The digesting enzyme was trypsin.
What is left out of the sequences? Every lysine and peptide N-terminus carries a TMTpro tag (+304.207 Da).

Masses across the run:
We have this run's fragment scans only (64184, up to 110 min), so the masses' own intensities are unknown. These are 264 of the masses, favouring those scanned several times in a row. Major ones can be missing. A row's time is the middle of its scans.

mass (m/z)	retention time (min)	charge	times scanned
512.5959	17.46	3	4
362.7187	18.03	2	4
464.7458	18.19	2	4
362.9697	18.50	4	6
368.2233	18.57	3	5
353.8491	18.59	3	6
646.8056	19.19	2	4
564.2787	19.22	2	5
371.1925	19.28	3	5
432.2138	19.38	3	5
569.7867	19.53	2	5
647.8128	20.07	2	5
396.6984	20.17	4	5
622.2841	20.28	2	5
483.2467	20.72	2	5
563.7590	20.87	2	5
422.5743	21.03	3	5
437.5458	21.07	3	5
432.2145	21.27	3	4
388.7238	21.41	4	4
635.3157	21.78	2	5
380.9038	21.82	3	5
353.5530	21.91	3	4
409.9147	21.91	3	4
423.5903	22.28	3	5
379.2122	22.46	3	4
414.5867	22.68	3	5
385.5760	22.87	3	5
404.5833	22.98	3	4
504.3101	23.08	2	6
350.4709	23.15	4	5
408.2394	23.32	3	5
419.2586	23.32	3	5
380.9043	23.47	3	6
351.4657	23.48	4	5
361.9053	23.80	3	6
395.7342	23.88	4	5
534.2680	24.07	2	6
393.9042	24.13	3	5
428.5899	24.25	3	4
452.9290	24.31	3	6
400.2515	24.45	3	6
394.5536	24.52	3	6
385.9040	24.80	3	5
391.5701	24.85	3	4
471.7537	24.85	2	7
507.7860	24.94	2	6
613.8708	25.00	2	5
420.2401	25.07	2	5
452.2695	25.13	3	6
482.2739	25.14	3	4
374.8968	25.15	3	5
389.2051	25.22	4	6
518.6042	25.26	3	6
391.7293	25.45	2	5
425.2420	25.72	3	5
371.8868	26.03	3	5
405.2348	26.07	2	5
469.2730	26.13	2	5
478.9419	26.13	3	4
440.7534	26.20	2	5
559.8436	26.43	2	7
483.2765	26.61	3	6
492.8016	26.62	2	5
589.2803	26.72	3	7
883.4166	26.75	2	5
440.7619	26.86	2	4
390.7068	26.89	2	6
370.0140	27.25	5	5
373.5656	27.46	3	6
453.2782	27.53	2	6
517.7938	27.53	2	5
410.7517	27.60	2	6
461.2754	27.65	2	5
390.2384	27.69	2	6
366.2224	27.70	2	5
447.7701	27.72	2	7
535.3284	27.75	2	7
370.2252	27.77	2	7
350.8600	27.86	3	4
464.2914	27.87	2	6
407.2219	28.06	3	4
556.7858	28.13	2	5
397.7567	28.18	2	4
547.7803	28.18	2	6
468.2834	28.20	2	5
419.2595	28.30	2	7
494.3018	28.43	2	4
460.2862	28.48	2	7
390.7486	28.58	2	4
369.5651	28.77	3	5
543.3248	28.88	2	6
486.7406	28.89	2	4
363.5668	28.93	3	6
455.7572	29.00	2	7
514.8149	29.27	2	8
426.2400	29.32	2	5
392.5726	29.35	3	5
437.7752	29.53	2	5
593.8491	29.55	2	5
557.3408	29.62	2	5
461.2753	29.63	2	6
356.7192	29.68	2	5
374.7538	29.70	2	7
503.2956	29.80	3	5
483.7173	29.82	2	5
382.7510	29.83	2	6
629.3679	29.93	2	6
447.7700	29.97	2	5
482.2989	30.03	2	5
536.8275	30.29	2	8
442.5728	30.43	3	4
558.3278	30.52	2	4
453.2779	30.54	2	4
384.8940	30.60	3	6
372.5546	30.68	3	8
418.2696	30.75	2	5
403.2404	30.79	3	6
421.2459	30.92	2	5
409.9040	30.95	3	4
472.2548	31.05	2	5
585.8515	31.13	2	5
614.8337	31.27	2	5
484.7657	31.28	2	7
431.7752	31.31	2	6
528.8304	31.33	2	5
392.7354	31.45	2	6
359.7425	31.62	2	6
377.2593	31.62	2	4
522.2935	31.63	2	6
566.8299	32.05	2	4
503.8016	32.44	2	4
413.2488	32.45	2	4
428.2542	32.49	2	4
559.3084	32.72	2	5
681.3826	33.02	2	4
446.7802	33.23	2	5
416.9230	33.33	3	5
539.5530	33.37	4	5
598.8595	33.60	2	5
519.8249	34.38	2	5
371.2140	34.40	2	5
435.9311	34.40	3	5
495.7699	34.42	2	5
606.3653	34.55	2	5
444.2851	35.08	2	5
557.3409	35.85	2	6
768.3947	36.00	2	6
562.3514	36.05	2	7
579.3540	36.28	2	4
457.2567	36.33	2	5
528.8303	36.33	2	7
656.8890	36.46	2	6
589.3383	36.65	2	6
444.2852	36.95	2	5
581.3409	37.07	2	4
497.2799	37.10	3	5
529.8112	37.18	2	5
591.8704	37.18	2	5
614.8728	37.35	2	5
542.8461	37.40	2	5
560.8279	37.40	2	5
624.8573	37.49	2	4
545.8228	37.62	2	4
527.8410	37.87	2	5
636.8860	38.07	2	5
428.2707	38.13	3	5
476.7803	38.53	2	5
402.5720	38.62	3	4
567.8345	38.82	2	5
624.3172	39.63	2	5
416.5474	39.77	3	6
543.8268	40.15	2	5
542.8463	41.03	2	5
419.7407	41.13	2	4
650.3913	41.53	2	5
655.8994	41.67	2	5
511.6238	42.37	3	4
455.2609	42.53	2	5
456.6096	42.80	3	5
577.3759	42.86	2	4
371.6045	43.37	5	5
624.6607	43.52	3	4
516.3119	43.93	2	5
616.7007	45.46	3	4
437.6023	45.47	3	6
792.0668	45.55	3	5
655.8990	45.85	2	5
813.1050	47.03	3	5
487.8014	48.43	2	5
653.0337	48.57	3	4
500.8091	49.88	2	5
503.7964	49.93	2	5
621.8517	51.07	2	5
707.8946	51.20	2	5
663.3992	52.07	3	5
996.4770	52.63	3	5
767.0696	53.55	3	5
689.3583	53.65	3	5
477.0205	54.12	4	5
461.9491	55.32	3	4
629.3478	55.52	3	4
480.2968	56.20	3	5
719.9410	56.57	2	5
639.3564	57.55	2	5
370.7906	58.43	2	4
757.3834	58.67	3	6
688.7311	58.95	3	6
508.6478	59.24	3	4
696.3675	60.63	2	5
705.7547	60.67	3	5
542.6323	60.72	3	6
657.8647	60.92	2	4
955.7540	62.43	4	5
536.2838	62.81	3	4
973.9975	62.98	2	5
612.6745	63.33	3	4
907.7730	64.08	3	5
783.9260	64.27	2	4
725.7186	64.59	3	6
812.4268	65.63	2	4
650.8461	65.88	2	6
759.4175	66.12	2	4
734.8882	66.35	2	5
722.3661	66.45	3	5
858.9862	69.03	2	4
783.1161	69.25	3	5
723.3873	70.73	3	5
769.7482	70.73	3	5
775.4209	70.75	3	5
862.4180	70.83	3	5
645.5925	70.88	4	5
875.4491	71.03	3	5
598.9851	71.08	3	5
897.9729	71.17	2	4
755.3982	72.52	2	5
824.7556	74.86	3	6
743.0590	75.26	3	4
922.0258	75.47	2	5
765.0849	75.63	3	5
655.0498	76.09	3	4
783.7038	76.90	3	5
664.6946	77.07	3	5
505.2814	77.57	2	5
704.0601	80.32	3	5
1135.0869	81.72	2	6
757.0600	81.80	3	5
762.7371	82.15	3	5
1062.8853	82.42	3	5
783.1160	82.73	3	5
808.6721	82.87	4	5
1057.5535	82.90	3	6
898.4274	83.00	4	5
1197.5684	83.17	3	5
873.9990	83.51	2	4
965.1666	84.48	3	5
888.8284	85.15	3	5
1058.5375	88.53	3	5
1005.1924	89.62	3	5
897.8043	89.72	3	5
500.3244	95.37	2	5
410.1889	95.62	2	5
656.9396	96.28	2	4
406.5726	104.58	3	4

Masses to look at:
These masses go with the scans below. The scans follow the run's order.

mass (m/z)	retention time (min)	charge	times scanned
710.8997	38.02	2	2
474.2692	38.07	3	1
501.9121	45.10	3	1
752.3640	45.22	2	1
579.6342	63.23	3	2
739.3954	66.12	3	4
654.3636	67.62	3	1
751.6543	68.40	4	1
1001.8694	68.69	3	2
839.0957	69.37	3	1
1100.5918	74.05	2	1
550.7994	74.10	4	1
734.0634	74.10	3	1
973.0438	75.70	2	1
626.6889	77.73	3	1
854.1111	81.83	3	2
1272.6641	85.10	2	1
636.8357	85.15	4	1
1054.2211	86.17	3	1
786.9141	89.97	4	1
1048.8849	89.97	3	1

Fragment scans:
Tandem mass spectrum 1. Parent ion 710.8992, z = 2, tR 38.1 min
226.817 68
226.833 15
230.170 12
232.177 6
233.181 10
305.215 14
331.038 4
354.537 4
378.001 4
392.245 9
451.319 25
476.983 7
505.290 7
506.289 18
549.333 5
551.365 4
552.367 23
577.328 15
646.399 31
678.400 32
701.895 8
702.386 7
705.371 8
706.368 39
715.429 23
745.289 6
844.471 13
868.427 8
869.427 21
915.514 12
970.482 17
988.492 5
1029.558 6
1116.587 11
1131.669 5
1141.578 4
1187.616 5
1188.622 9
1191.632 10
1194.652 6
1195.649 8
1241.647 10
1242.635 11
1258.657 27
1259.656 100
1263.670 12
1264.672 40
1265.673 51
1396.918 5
Sequences that fit:
#1 SNAEYTK (99%)
What each peak is: whole tag (305.215), b1 (392.245), y1 (451.319), b2 (506.289), a3 (549.333), y2 (552.367), b3 (577.328), prec-H2O 2+ (701.895), prec-NH3 2+ (702.386), b4 (706.368), y3 (715.429), y4 (844.471), b5 (869.427), y5 (915.514), b6 (970.482), y6 (1029.558)

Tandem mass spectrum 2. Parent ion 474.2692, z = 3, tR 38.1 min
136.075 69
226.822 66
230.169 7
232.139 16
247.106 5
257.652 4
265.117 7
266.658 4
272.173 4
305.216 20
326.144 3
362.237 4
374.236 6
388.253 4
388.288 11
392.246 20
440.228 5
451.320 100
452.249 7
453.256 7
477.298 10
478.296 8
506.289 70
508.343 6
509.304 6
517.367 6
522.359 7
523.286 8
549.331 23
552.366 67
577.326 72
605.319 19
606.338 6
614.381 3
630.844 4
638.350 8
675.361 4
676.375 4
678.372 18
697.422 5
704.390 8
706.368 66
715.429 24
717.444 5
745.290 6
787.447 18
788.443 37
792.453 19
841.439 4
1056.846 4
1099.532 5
Same neutral mass as scan 1, in a different charge state and at about the same time. Shared peaks include scan 1's b1, b2, b3, b4, y1, y2 and y3.
Sequences that fit:
#1 SNAEYTK (98%)
What each peak is: imm(Y) (136.075), internal YT-H2O (247.106), internal YT (265.117), whole tag (305.216), b1 (392.246), y1 (451.320), a2 (478.296), b2 (506.289), a3 (549.331), y2 (552.366), b3 (577.326), a4 (678.372), y3-H2O (697.422), b4 (706.368), y3 (715.429)

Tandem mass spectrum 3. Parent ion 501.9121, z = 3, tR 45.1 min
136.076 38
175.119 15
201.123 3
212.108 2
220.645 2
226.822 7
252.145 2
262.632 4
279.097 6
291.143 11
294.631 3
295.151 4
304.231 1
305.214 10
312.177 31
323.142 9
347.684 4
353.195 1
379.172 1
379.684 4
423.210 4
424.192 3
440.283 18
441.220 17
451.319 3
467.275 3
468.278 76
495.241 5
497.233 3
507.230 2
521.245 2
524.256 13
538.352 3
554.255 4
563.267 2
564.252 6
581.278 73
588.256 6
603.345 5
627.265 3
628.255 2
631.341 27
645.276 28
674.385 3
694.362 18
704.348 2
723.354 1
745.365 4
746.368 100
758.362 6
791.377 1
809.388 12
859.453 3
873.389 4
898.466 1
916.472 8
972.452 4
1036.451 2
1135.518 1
Sequences that fit:
#1 YYDLGM(ox)EHR (99%)
What each peak is: imm(Y) (136.076), y1 (175.119), y3-H2O 2+ (212.108), y4-CH4SO 2+ (262.632), internal YD (279.097), y5-CH4SO 2+ (291.143), y4 2+ (294.631), y2-NH3 (295.151), whole tag (305.214), y2 (312.177), y5 2+ (323.142), y6-CH4SO 2+ (347.684), y6 2+ (379.684), y3-H2O (423.210), y3-NH3 (424.192), a1 (440.283), y3 (441.220), b1 (468.278), y4-CH4SO (524.256), y5-CH4SO (581.278), y4 (588.256), a2 (603.345), y5-H2O (627.265), y5-NH3 (628.255), b2 (631.341), y5 (645.276), y6-CH4SO (694.362), b3 (746.368), y6 (758.362), y7-CH4SO (809.388), b4 (859.453), y7 (873.389), b5-H2O (898.466), b5 (916.472), y8-CH4SO (972.452), y8 (1036.451)

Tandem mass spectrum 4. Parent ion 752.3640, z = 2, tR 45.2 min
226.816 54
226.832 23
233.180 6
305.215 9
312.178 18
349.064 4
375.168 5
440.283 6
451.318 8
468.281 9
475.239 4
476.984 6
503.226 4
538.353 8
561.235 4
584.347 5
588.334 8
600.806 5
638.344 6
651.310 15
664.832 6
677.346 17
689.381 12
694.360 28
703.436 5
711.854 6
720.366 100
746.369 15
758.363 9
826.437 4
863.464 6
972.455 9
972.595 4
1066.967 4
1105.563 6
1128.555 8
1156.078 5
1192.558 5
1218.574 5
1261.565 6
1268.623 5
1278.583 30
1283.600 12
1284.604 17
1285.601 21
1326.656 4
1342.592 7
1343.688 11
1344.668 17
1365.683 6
Same neutral mass as scan 3, at another charge and at about the same time. Shared peaks include that scan's b1, b3, y2 and y6.
Sequences that fit:
#1 YYDLGM(ox)EHR (90%)
What each peak is: whole tag (305.215), y2 (312.178), a1 (440.283), b1 (468.281), y6-CH4SO (694.360), prec-CH4SO 2+ (720.366), b3 (746.369), y6 (758.363), y8-CH4SO (972.455), b7-CH4SO (1128.555), b7 (1192.558)

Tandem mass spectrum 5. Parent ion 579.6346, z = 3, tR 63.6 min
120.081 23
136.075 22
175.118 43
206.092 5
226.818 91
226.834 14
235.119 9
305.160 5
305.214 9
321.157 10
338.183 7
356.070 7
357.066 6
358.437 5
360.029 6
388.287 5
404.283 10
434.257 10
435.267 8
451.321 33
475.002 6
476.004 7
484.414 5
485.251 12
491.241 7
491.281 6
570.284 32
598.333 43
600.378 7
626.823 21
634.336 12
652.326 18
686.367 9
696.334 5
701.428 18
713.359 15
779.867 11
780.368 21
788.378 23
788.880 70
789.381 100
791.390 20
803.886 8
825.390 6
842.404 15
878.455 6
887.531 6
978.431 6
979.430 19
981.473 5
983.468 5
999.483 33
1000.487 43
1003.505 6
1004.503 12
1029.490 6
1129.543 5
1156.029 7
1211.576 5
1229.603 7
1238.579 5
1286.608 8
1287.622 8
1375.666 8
Sequences that fit:
#1 EGTFREDLFYR (99%)
What each peak is: imm(F) (120.081), imm(Y) (136.075), y1 (175.118), whole tag (305.214), y2-NH3 (321.157), y2 (338.183), b1 (434.257), y3 (485.251), y7-NH3 2+ (491.241), b2 (491.281), b7 2+ (570.284), y4 (598.333), b8 2+ (626.823), y10 2+ (652.326), y5-NH3 (696.334), y5 (713.359), y6-NH3 (825.390), y6 (842.404), b5-NH3 (878.455), y7-NH3 (981.473), y9-NH3 (1229.603), y10-NH3 (1286.608), y10-NH3 13C (1287.622)

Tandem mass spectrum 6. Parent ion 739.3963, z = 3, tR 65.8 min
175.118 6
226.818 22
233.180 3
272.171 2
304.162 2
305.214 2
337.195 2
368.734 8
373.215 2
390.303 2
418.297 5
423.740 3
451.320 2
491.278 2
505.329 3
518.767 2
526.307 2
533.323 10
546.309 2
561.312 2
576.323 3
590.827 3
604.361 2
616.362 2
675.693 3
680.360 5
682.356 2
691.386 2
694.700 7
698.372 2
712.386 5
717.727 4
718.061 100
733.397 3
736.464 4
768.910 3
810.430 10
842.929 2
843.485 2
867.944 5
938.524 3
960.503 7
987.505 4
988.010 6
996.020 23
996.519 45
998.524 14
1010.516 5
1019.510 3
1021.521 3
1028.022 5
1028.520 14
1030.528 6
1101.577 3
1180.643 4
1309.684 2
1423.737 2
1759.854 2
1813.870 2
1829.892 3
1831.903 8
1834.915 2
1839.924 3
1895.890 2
Sequences that fit:
#1 LDM(ox)LNEELSDKER (99%)
What each peak is: y1 (175.118), y2 (304.162), whole tag (305.214), y3 2+ (368.734), a1 (390.303), b1 (418.297), a2 (505.329), y6 2+ (526.307), b2 (533.323), y7 2+ (590.827), b3-CH4SO (616.362), b3 (680.360), prec-CH4SO 3+ (718.061), prec-H2O 3+ (733.397), y3 (736.464), y10 2+ (768.910), b5-CH4SO (843.485), y5 (938.524), b6-NH3 (1019.510), b12 2+ (1021.521), b7-CH4SO (1101.577), y7 (1180.643), y8 (1309.684), y9 (1423.737)

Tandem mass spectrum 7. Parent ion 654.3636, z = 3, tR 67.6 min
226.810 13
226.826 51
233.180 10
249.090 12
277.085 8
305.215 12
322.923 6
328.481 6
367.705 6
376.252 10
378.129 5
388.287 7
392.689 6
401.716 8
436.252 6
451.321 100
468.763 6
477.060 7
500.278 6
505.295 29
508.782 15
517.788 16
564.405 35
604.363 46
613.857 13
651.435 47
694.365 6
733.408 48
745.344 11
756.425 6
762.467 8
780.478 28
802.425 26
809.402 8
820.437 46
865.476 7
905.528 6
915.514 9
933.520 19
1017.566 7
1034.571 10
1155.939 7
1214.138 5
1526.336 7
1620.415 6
Sequences that fit:
#1 AEVESLTM(ox)ESLK (99%)
What each peak is: internal TM(ox) (249.090), internal M(ox)E (277.085), whole tag (305.215), b1 (376.252), y1 (451.321), b2 (505.295), y2 (564.405), b3 (604.363), y3 (651.435), b4 (733.408), y4-H2O (762.467), y4 (780.478), b5-H2O (802.425), b5 (820.437), a6 (905.528), b6-H2O (915.514), b6 (933.520), b7 (1034.571)

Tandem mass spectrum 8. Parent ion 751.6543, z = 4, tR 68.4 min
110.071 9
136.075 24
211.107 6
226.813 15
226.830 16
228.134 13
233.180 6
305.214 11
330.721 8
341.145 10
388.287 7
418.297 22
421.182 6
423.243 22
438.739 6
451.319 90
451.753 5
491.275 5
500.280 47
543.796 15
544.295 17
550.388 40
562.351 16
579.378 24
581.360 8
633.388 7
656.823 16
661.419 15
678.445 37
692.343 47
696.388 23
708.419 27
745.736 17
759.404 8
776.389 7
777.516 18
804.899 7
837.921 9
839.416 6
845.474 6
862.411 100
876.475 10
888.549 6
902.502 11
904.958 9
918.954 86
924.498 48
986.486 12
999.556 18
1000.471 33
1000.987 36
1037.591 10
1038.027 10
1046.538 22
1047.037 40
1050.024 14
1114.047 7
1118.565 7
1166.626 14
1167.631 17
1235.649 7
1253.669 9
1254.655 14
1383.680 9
Sequences that fit:
#1 LAGEGEAGEHGAPAGDLYVQVQVK (99%)
What each peak is: imm(H) (110.071), imm(Y) (136.075), internal VQ (228.134), whole tag (305.214), internal PAGD (341.145), b1 (418.297), y1 (451.319), y2 (550.388), b11 2+ (656.823), y3-NH3 (661.419), y3 (678.445), b12 2+ (692.343), b14 2+ (776.389), y4 (777.516), b15 2+ (804.899), b16 2+ (862.411), y5-NH3 (888.549), b17 2+ (918.954), b19 2+ (1050.024), b20 2+ (1114.047), b9 (1118.565), b12 (1383.680)
Likely co-fragmented peptide: LYDLDIESPGHEQK, charge 3, m/z 751.41; its peaks: y2 (579.378), b2 (581.360), b3 (696.388), y3 (708.419), y4 (845.474), y5 (902.502), b5 (924.498), y6 (999.556), b7 (1166.626)

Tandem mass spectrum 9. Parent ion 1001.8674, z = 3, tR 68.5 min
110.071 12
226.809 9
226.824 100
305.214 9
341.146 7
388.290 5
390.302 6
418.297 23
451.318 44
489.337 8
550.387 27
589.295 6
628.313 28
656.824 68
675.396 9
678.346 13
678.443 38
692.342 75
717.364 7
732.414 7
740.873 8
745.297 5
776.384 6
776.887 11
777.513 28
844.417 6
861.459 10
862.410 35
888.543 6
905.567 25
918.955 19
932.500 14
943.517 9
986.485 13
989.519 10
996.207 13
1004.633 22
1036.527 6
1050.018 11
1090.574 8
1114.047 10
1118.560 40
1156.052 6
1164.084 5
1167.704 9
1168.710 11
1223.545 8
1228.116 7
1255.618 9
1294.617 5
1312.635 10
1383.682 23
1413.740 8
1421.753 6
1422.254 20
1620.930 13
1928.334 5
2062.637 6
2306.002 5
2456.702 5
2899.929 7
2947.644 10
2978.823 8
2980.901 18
The same neutral mass as scan 8, at another charge and at about the same time. Recurring here: scan 8's b16 2+, b17 2+, b19 2+, b20 2+, y1, y2, y3 and y4.
Sequences that fit:
#1 LAGEGEAGEHGAPAGDLYVQVQVK (99%)
What each peak is: imm(H) (110.071), whole tag (305.214), internal PAGD (341.146), a1 (390.302), b1 (418.297), y1 (451.318), b2 (489.337), y2 (550.387), b10 2+ (628.313), b11 2+ (656.824), b4 (675.396), y3 (678.443), b12 2+ (692.342), b5 (732.414), b13 2+ (740.873), b14 2+ (776.384), b14 2+ 13C (776.887), y4 (777.513), b6 (861.459), b16 2+ (862.410), y5-NH3 (888.543), y5 (905.567), b17 2+ (918.955), b7 (932.500), y15 2+ (943.517), b8 (989.519), y6 (1004.633), b19 2+ (1050.018), b20 2+ (1114.047), b9 (1118.560), y7 (1167.704), y7 13C (1168.710), b10 (1255.618), b11-H2O (1294.617), b11 (1312.635), b12 (1383.682), y12 (1620.930)

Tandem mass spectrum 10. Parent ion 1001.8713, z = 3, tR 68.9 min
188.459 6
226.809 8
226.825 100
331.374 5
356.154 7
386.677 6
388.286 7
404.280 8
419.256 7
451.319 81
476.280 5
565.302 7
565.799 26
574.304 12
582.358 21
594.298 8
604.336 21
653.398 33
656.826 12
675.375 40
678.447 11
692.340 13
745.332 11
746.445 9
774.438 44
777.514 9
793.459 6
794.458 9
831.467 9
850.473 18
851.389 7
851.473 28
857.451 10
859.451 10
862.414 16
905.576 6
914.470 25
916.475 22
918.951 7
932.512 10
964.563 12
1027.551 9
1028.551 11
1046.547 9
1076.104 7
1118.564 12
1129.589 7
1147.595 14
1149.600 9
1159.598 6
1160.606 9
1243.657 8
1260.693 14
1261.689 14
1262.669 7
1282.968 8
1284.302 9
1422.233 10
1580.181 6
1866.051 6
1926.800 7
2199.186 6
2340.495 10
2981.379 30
Same neutral mass as scan 8, at another charge and at about the same time. Shared peaks include scan 8's b9, b11 2+, b12 2+, b16 2+, b17 2+, y1, y3 and y4.
Sequences that fit:
#1 LAGEGEAGEHGAPAGDLYVQVQVK (90%)
What each peak is: y1 (451.319), b11 2+ (656.826), y3 (678.447), b12 2+ (692.340), y4 (777.514), b16 2+ (862.414), y5 (905.576), b17 2+ (918.951), y17-H2O 2+ (1027.551), b9 (1118.564)

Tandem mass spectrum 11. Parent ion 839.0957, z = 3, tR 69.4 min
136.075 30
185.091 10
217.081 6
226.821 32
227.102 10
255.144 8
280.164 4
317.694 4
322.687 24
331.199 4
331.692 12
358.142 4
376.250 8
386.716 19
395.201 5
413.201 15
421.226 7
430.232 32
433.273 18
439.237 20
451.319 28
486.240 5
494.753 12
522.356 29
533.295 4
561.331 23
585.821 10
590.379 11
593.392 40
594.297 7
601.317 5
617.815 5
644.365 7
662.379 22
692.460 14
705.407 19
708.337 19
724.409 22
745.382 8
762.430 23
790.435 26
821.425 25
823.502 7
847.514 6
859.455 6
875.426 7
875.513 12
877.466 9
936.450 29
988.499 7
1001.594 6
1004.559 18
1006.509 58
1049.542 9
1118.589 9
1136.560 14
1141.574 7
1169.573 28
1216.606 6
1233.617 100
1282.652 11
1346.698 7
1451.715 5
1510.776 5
Sequences that fit:
#1 QQTQSEYLPSIDINAQYGR (99%)
What each peak is: imm(Y) (136.075), internal PS (185.091), internal SE (217.081), y3 (395.201), internal PSID (413.201), b1 (433.273), b2 (561.331), y5 (594.297), b3-H2O (644.365), b3 (662.379), y6 (708.337), b4 (790.435), y7 (821.425), b5-H2O (859.455), b5 (877.466), y8 (936.450), b6-H2O (988.499), b6 (1006.509), y9 (1049.542), y10 (1136.560), a7 (1141.574), b7 (1169.573), y11-NH3 (1216.606), y11 (1233.617), b8 (1282.652), y12 (1346.698)
Likely co-fragmented peptide: ATIDGLENM(ox)NSPEMVAAK, charge 3, m/z 839.10; its peaks: y1 (451.319), y2 (522.356), b3 (590.379), y3 (593.392), y4 (692.460), b4 (705.407), b5 (762.430), y5 (823.502), b6 (875.513), b7 (1004.559)

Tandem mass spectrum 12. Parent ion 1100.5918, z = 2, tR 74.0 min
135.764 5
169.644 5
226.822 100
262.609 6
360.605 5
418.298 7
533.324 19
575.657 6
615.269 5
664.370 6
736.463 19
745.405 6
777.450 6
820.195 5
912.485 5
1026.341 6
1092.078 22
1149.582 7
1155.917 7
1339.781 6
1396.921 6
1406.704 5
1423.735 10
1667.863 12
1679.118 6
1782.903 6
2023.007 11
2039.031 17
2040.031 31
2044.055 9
Relative to scan 6, this peptide measures about 16.00 Da lighter. Recurring here: scan 6's b1, b2, y3 and y9. Moved by the same mass: that scan's b3 to 664.370.
Sequences that fit:
#1 LDMLNEELSDKER (99%)
What each peak is: b1 (418.298), b2 (533.324), b3 (664.370), y3 (736.463), b4 (777.450), prec-NH3 2+ (1092.078), b7 (1149.582), y9-NH3 (1406.704), y9 (1423.735), y11 (1667.863), y12 (1782.903)

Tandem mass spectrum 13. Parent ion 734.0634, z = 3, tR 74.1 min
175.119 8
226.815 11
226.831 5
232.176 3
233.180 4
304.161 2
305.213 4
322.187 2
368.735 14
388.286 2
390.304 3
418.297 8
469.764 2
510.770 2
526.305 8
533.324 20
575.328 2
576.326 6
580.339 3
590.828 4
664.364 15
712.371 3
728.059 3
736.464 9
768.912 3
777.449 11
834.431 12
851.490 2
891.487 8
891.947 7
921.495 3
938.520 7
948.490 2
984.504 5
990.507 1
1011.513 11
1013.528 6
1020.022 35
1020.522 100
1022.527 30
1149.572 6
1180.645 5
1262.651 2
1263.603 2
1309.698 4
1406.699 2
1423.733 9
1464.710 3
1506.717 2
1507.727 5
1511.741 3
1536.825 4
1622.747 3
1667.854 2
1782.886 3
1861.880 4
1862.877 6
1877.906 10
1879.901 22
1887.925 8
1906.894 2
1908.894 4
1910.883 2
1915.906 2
The same neutral mass as scan 12, at another charge and at about the same time. The peaks in common include scan 12's b2, b3, b4, b7, y3, y9, y11 and y12.
Sequences that fit:
#1 LDMLNEELSDKER (99%)
What each peak is: y1 (175.119), y2 (304.161), whole tag (305.213), y3 2+ (368.735), a1 (390.304), b1 (418.297), y5 2+ (469.764), y6 2+ (526.305), b2 (533.324), y7 2+ (590.828), b3 (664.364), y9 2+ (712.371), prec-H2O 3+ (728.059), y3 (736.464), y10 2+ (768.912), b4 (777.449), y11 2+ (834.431), y4 (851.490), b5 (891.487), y12 2+ (891.947), y5-NH3 (921.495), y5 (938.520), b12 2+ (1013.528), b7 (1149.572), y7 (1180.645), b8 (1262.651), y8 (1309.698), y9-NH3 (1406.699), y9 (1423.733), b10 (1464.710), y10 (1536.825), y11 (1667.854), y12 (1782.886)

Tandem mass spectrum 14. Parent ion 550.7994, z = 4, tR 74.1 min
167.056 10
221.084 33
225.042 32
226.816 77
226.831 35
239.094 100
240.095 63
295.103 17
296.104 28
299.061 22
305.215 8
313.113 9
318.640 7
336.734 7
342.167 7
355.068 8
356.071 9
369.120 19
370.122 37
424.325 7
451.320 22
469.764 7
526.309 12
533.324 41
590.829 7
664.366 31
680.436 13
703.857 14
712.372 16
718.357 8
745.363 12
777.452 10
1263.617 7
The same neutral mass as scan 13, in a different charge state and at about the same time. Recurring here: scan 13's b2, b3, b4, y5 2+, y6 2+, y7 2+ and y9 2+.
Sequences that fit:
#1 LDMLNEELSDKER (99%)
What each peak is: whole tag (305.215), y5 2+ (469.764), y6 2+ (526.309), b2 (533.324), y7 2+ (590.829), b3 (664.366), y9-NH3 2+ (703.857), y9 2+ (712.372), b4 (777.452)

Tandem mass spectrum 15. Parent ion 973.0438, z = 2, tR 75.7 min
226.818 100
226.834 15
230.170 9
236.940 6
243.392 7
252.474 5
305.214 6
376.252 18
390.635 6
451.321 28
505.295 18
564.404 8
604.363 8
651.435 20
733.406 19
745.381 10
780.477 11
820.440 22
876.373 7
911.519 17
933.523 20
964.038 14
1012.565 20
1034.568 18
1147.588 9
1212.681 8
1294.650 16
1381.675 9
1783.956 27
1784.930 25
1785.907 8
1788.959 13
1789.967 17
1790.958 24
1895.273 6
Compared with scan 7, this peptide measures about 16.00 Da lighter. Shared peaks include scan 7's b4, b5, b6, b7, y1, y2, y3 and y4.
Sequences that fit:
#1 AEVESLTMESLK (99%)
What each peak is: whole tag (305.214), b1 (376.252), y1 (451.321), b2 (505.295), y2 (564.404), b3 (604.363), y3 (651.435), b4 (733.406), y4 (780.477), b5 (820.440), y5 (911.519), b6 (933.523), prec-H2O 2+ (964.038), y6 (1012.565), b7 (1034.568), b8-H2O (1147.588), y8 (1212.681), b9 (1294.650), b10 (1381.675)

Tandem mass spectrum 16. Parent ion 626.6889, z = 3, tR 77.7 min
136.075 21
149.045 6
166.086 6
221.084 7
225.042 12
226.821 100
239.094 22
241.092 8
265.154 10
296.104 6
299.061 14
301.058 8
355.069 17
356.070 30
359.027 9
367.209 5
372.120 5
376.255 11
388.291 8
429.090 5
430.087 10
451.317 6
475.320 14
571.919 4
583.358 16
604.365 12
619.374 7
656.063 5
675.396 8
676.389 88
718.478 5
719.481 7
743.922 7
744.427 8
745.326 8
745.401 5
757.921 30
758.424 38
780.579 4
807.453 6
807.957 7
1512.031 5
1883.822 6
Sequences that fit:
#1 AVEEKADYVVF (99%)
What each peak is: imm(Y) (136.075), y1 (166.086), y2 (265.154), b1 (376.255), b2 (475.320), b5 2+ (583.358), b3 (604.365), internal KAD (619.374), b7 2+ (676.389), b8 2+ (757.921), b8 2+ 13C (758.424), b9 2+ (807.453), b9 2+ 13C (807.957)

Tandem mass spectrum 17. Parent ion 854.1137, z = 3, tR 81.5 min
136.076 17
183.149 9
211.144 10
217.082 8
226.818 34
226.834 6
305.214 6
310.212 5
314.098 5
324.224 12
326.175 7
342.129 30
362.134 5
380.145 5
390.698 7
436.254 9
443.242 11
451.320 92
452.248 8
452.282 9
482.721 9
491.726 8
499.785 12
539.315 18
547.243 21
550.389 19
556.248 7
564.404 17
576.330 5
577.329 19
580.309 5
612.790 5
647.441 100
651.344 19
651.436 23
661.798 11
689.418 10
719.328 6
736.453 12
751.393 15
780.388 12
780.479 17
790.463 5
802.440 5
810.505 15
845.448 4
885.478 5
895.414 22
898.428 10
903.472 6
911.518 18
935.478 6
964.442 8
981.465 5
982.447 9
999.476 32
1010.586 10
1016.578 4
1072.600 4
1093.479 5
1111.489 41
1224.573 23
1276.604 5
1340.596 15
Sequences that fit:
#1 FSPDM(ox)TPEDPIVMESIK (99%)
What each peak is: whole tag (305.214), internal PIV (310.212), internal PED (342.129), y1 (451.320), b1 (452.282), b2 (539.315), y2 (564.404), y3 (651.436), b4 (751.393), y4 (780.479), b5 (898.428), y5 (911.518), b6-CH4SO (935.478), b6-H2O (981.465), b6 (999.476), y6 (1010.586), b9-CH4SO (1276.604), b9 (1340.596)
Likely co-fragmented peptide: GDVITLDGSTGEVYLGEVK, charge 3, m/z 854.14; its peaks: y2 (550.389), b3 (576.330), b4 (689.418), y4 (736.453), b5 (790.463)

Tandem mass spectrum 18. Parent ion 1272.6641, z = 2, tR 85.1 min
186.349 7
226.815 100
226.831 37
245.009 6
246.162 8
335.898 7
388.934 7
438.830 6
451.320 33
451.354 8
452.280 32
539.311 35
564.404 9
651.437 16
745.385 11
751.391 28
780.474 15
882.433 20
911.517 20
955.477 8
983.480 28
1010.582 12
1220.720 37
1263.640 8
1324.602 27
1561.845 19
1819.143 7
Against scan 17, this peptide measures about 16.01 Da lighter. The peaks in common include scan 17's b2, b4, y1, y2, y3, y4, y5 and y6. Shifted by that mass: scan 17's b5 to 882.433, b6 to 983.480, b9 to 1324.602.
Sequences that fit:
#1 FSPDMTPEDPIVMESIK (99%)
What each peak is: y1 (451.320), b1 (452.280), b2 (539.311), y2 (564.404), y3 (651.437), b4 (751.391), y4 (780.474), b5 (882.433), y5 (911.517), b6 (983.480), y6 (1010.582), y8 (1220.720), prec-H2O 2+ (1263.640), b9 (1324.602), y11 (1561.845)

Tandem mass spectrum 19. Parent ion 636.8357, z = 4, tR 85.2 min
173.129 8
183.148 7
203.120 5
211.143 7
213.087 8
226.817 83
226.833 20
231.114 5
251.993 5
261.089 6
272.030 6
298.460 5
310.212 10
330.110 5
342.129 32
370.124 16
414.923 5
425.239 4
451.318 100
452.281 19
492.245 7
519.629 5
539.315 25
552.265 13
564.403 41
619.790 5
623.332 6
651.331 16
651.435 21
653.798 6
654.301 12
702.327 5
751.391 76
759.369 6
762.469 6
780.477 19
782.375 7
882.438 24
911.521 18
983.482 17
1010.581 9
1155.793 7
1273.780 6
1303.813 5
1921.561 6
The same neutral mass as scan 18, in a different charge state and at about the same time. Recurring here: that scan's b5, b6, y1, y2, y3, y4, y5 and y6.
Sequences that fit:
#1 FSPDMTPEDPIVMESIK (99%)
What each peak is: internal PI-CO (183.148), internal VM-CO (203.120), internal PI (211.143), internal PD (213.087), internal VM (231.114), internal ME (261.089), internal PIV (310.212), internal PED (342.129), internal DPIV (425.239), y1 (451.318), b1 (452.281), b2 (539.315), internal PEDPI (552.265), y2 (564.403), internal PEDPIV (651.331), y3 (651.435), b4 (751.391), y4-H2O (762.469), y4 (780.477), b5 (882.438), y5 (911.521), b6 (983.482), y6 (1010.581)

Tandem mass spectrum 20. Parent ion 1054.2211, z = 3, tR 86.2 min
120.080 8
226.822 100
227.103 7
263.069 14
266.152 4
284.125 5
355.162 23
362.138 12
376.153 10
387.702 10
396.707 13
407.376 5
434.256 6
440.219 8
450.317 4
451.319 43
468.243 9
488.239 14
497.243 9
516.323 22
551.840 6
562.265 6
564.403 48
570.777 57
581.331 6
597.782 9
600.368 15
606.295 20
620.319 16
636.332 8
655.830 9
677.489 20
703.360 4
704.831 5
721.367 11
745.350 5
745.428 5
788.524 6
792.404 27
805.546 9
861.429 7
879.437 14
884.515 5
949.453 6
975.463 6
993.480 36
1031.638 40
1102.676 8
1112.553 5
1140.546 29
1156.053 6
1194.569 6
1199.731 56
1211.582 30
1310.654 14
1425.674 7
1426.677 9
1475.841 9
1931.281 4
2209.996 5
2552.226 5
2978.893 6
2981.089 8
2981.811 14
Sequences that fit:
#1 EADTASNFAVDM(ox)IFEPAPEQIIK (99%)
What each peak is: imm(F) (120.080), internal EP (227.103), internal DM(ox) (263.069), internal PAP (266.152), internal PEQ (355.162), internal VDM(ox) (362.138), internal DM(ox)I (376.153), b1 (434.256), y1 (451.319), internal PEQI (468.243), y6 2+ (516.323), y7 2+ (551.840), y2 (564.403), internal PEQII (581.331), y8 2+ (600.368), b3 (620.319), internal PAPEQI (636.332), y3 (677.489), b4-H2O (703.360), b4 (721.367), y4-NH3 (788.524), b5 (792.404), y4 (805.546), b6-H2O (861.429), b6 (879.437), b7-H2O (975.463), b7 (993.480), y6 (1031.638), y7 (1102.676), a8 (1112.553), b8 (1140.546), y8 (1199.731), b9 (1211.582), b10 (1310.654), b11 (1425.674), b11 13C (1426.677), y10 (1475.841)

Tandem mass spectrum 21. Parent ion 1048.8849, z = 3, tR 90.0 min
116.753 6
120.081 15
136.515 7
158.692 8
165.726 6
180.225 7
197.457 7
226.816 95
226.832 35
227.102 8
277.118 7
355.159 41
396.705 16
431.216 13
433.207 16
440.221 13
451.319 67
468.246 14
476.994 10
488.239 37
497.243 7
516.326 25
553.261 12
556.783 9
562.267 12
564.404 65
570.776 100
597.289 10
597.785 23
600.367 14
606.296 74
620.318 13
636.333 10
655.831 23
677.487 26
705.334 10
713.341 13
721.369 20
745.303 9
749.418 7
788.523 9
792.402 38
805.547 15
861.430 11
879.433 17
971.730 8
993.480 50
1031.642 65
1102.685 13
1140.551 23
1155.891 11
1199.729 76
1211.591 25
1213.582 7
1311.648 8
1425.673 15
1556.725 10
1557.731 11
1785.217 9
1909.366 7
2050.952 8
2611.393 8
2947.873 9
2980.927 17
Relative to scan 20, this peptide measures about 16.01 Da lighter. Shared peaks include that scan's y2, y3, y4, y6, y6 2+, y7, y8 and y8 2+.
Sequences that fit:
#1 EADTASNFAVDMIFEPAPEQIIK (99%)
What each peak is: imm(F) (120.081), internal EP (227.102), internal FE (277.118), internal PEQ (355.159), internal FAVD (433.207), y1 (451.319), internal PEQI (468.246), y6 2+ (516.326), y2 (564.404), y8 2+ (600.367), b3 (620.318), internal PAPEQI (636.333), y3 (677.487), b4 (721.369), y4-NH3 (788.523), b5 (792.402), y4 (805.547), b6-H2O (861.430), b6 (879.433), b7 (993.480), y6 (1031.642), y7 (1102.685), b8 (1140.551), y8 (1199.729), b9 (1211.591), b11 (1425.673), b12 (1556.725), b12 13C (1557.731)

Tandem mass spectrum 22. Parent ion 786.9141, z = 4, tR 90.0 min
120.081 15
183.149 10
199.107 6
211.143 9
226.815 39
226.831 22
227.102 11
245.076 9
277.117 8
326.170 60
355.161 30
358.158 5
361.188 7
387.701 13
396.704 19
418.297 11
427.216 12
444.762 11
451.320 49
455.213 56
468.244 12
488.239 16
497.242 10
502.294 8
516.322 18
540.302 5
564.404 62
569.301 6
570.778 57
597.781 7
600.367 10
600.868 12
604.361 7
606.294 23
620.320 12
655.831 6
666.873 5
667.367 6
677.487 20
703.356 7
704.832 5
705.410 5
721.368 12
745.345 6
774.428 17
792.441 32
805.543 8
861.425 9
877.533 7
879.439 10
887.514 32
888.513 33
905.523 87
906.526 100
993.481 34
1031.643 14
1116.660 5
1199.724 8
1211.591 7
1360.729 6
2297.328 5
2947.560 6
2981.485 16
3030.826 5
Same neutral mass as scan 21, in a different charge state and at about the same time. Recurring here: scan 21's y1, y2, y3, y4, y6, y6 2+, y8 and y8 2+.
Sequences that fit:
#1 EADTASNFAVDMIFEPAPEQIIK (99%)
What each peak is: imm(F) (120.081), internal PEQ (355.161), y1 (451.320), internal PEQI (468.244), y6 2+ (516.322), y2 (564.404), y8 2+ (600.367), y8 2+ 13C (600.868), b3 (620.320), y3 (677.487), b4-H2O (703.356), b4 (721.368), y4 (805.543), b6-H2O (861.425), b6 (879.439), b7 (993.481), y6 (1031.643), y8 (1199.724), b9 (1211.591)

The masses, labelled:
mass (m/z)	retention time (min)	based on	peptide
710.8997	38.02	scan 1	SNAEYTK
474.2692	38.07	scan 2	SNAEYTK
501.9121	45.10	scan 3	YYDLGM(ox)EHR
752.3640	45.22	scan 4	YYDLGM(ox)EHR
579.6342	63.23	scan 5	EGTFREDLFYR
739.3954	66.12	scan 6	LDM(ox)LNEELSDKER
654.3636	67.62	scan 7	AEVESLTM(ox)ESLK
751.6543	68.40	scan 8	LAGEGEAGEHGAPAGDLYVQVQVK
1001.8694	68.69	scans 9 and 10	LAGEGEAGEHGAPAGDLYVQVQVK
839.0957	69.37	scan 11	QQTQSEYLPSIDINAQYGR
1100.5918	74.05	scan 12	LDMLNEELSDKER
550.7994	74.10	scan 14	LDMLNEELSDKER
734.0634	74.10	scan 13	LDMLNEELSDKER
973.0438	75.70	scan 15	AEVESLTMESLK
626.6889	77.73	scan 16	AVEEKADYVVF
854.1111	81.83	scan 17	FSPDM(ox)TPEDPIVMESIK
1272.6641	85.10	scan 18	FSPDMTPEDPIVMESIK
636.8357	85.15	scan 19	FSPDMTPEDPIVMESIK
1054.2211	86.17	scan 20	EADTASNFAVDM(ox)IFEPAPEQIIK
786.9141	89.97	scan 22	EADTASNFAVDMIFEPAPEQIIK
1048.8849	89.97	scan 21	EADTASNFAVDMIFEPAPEQIIK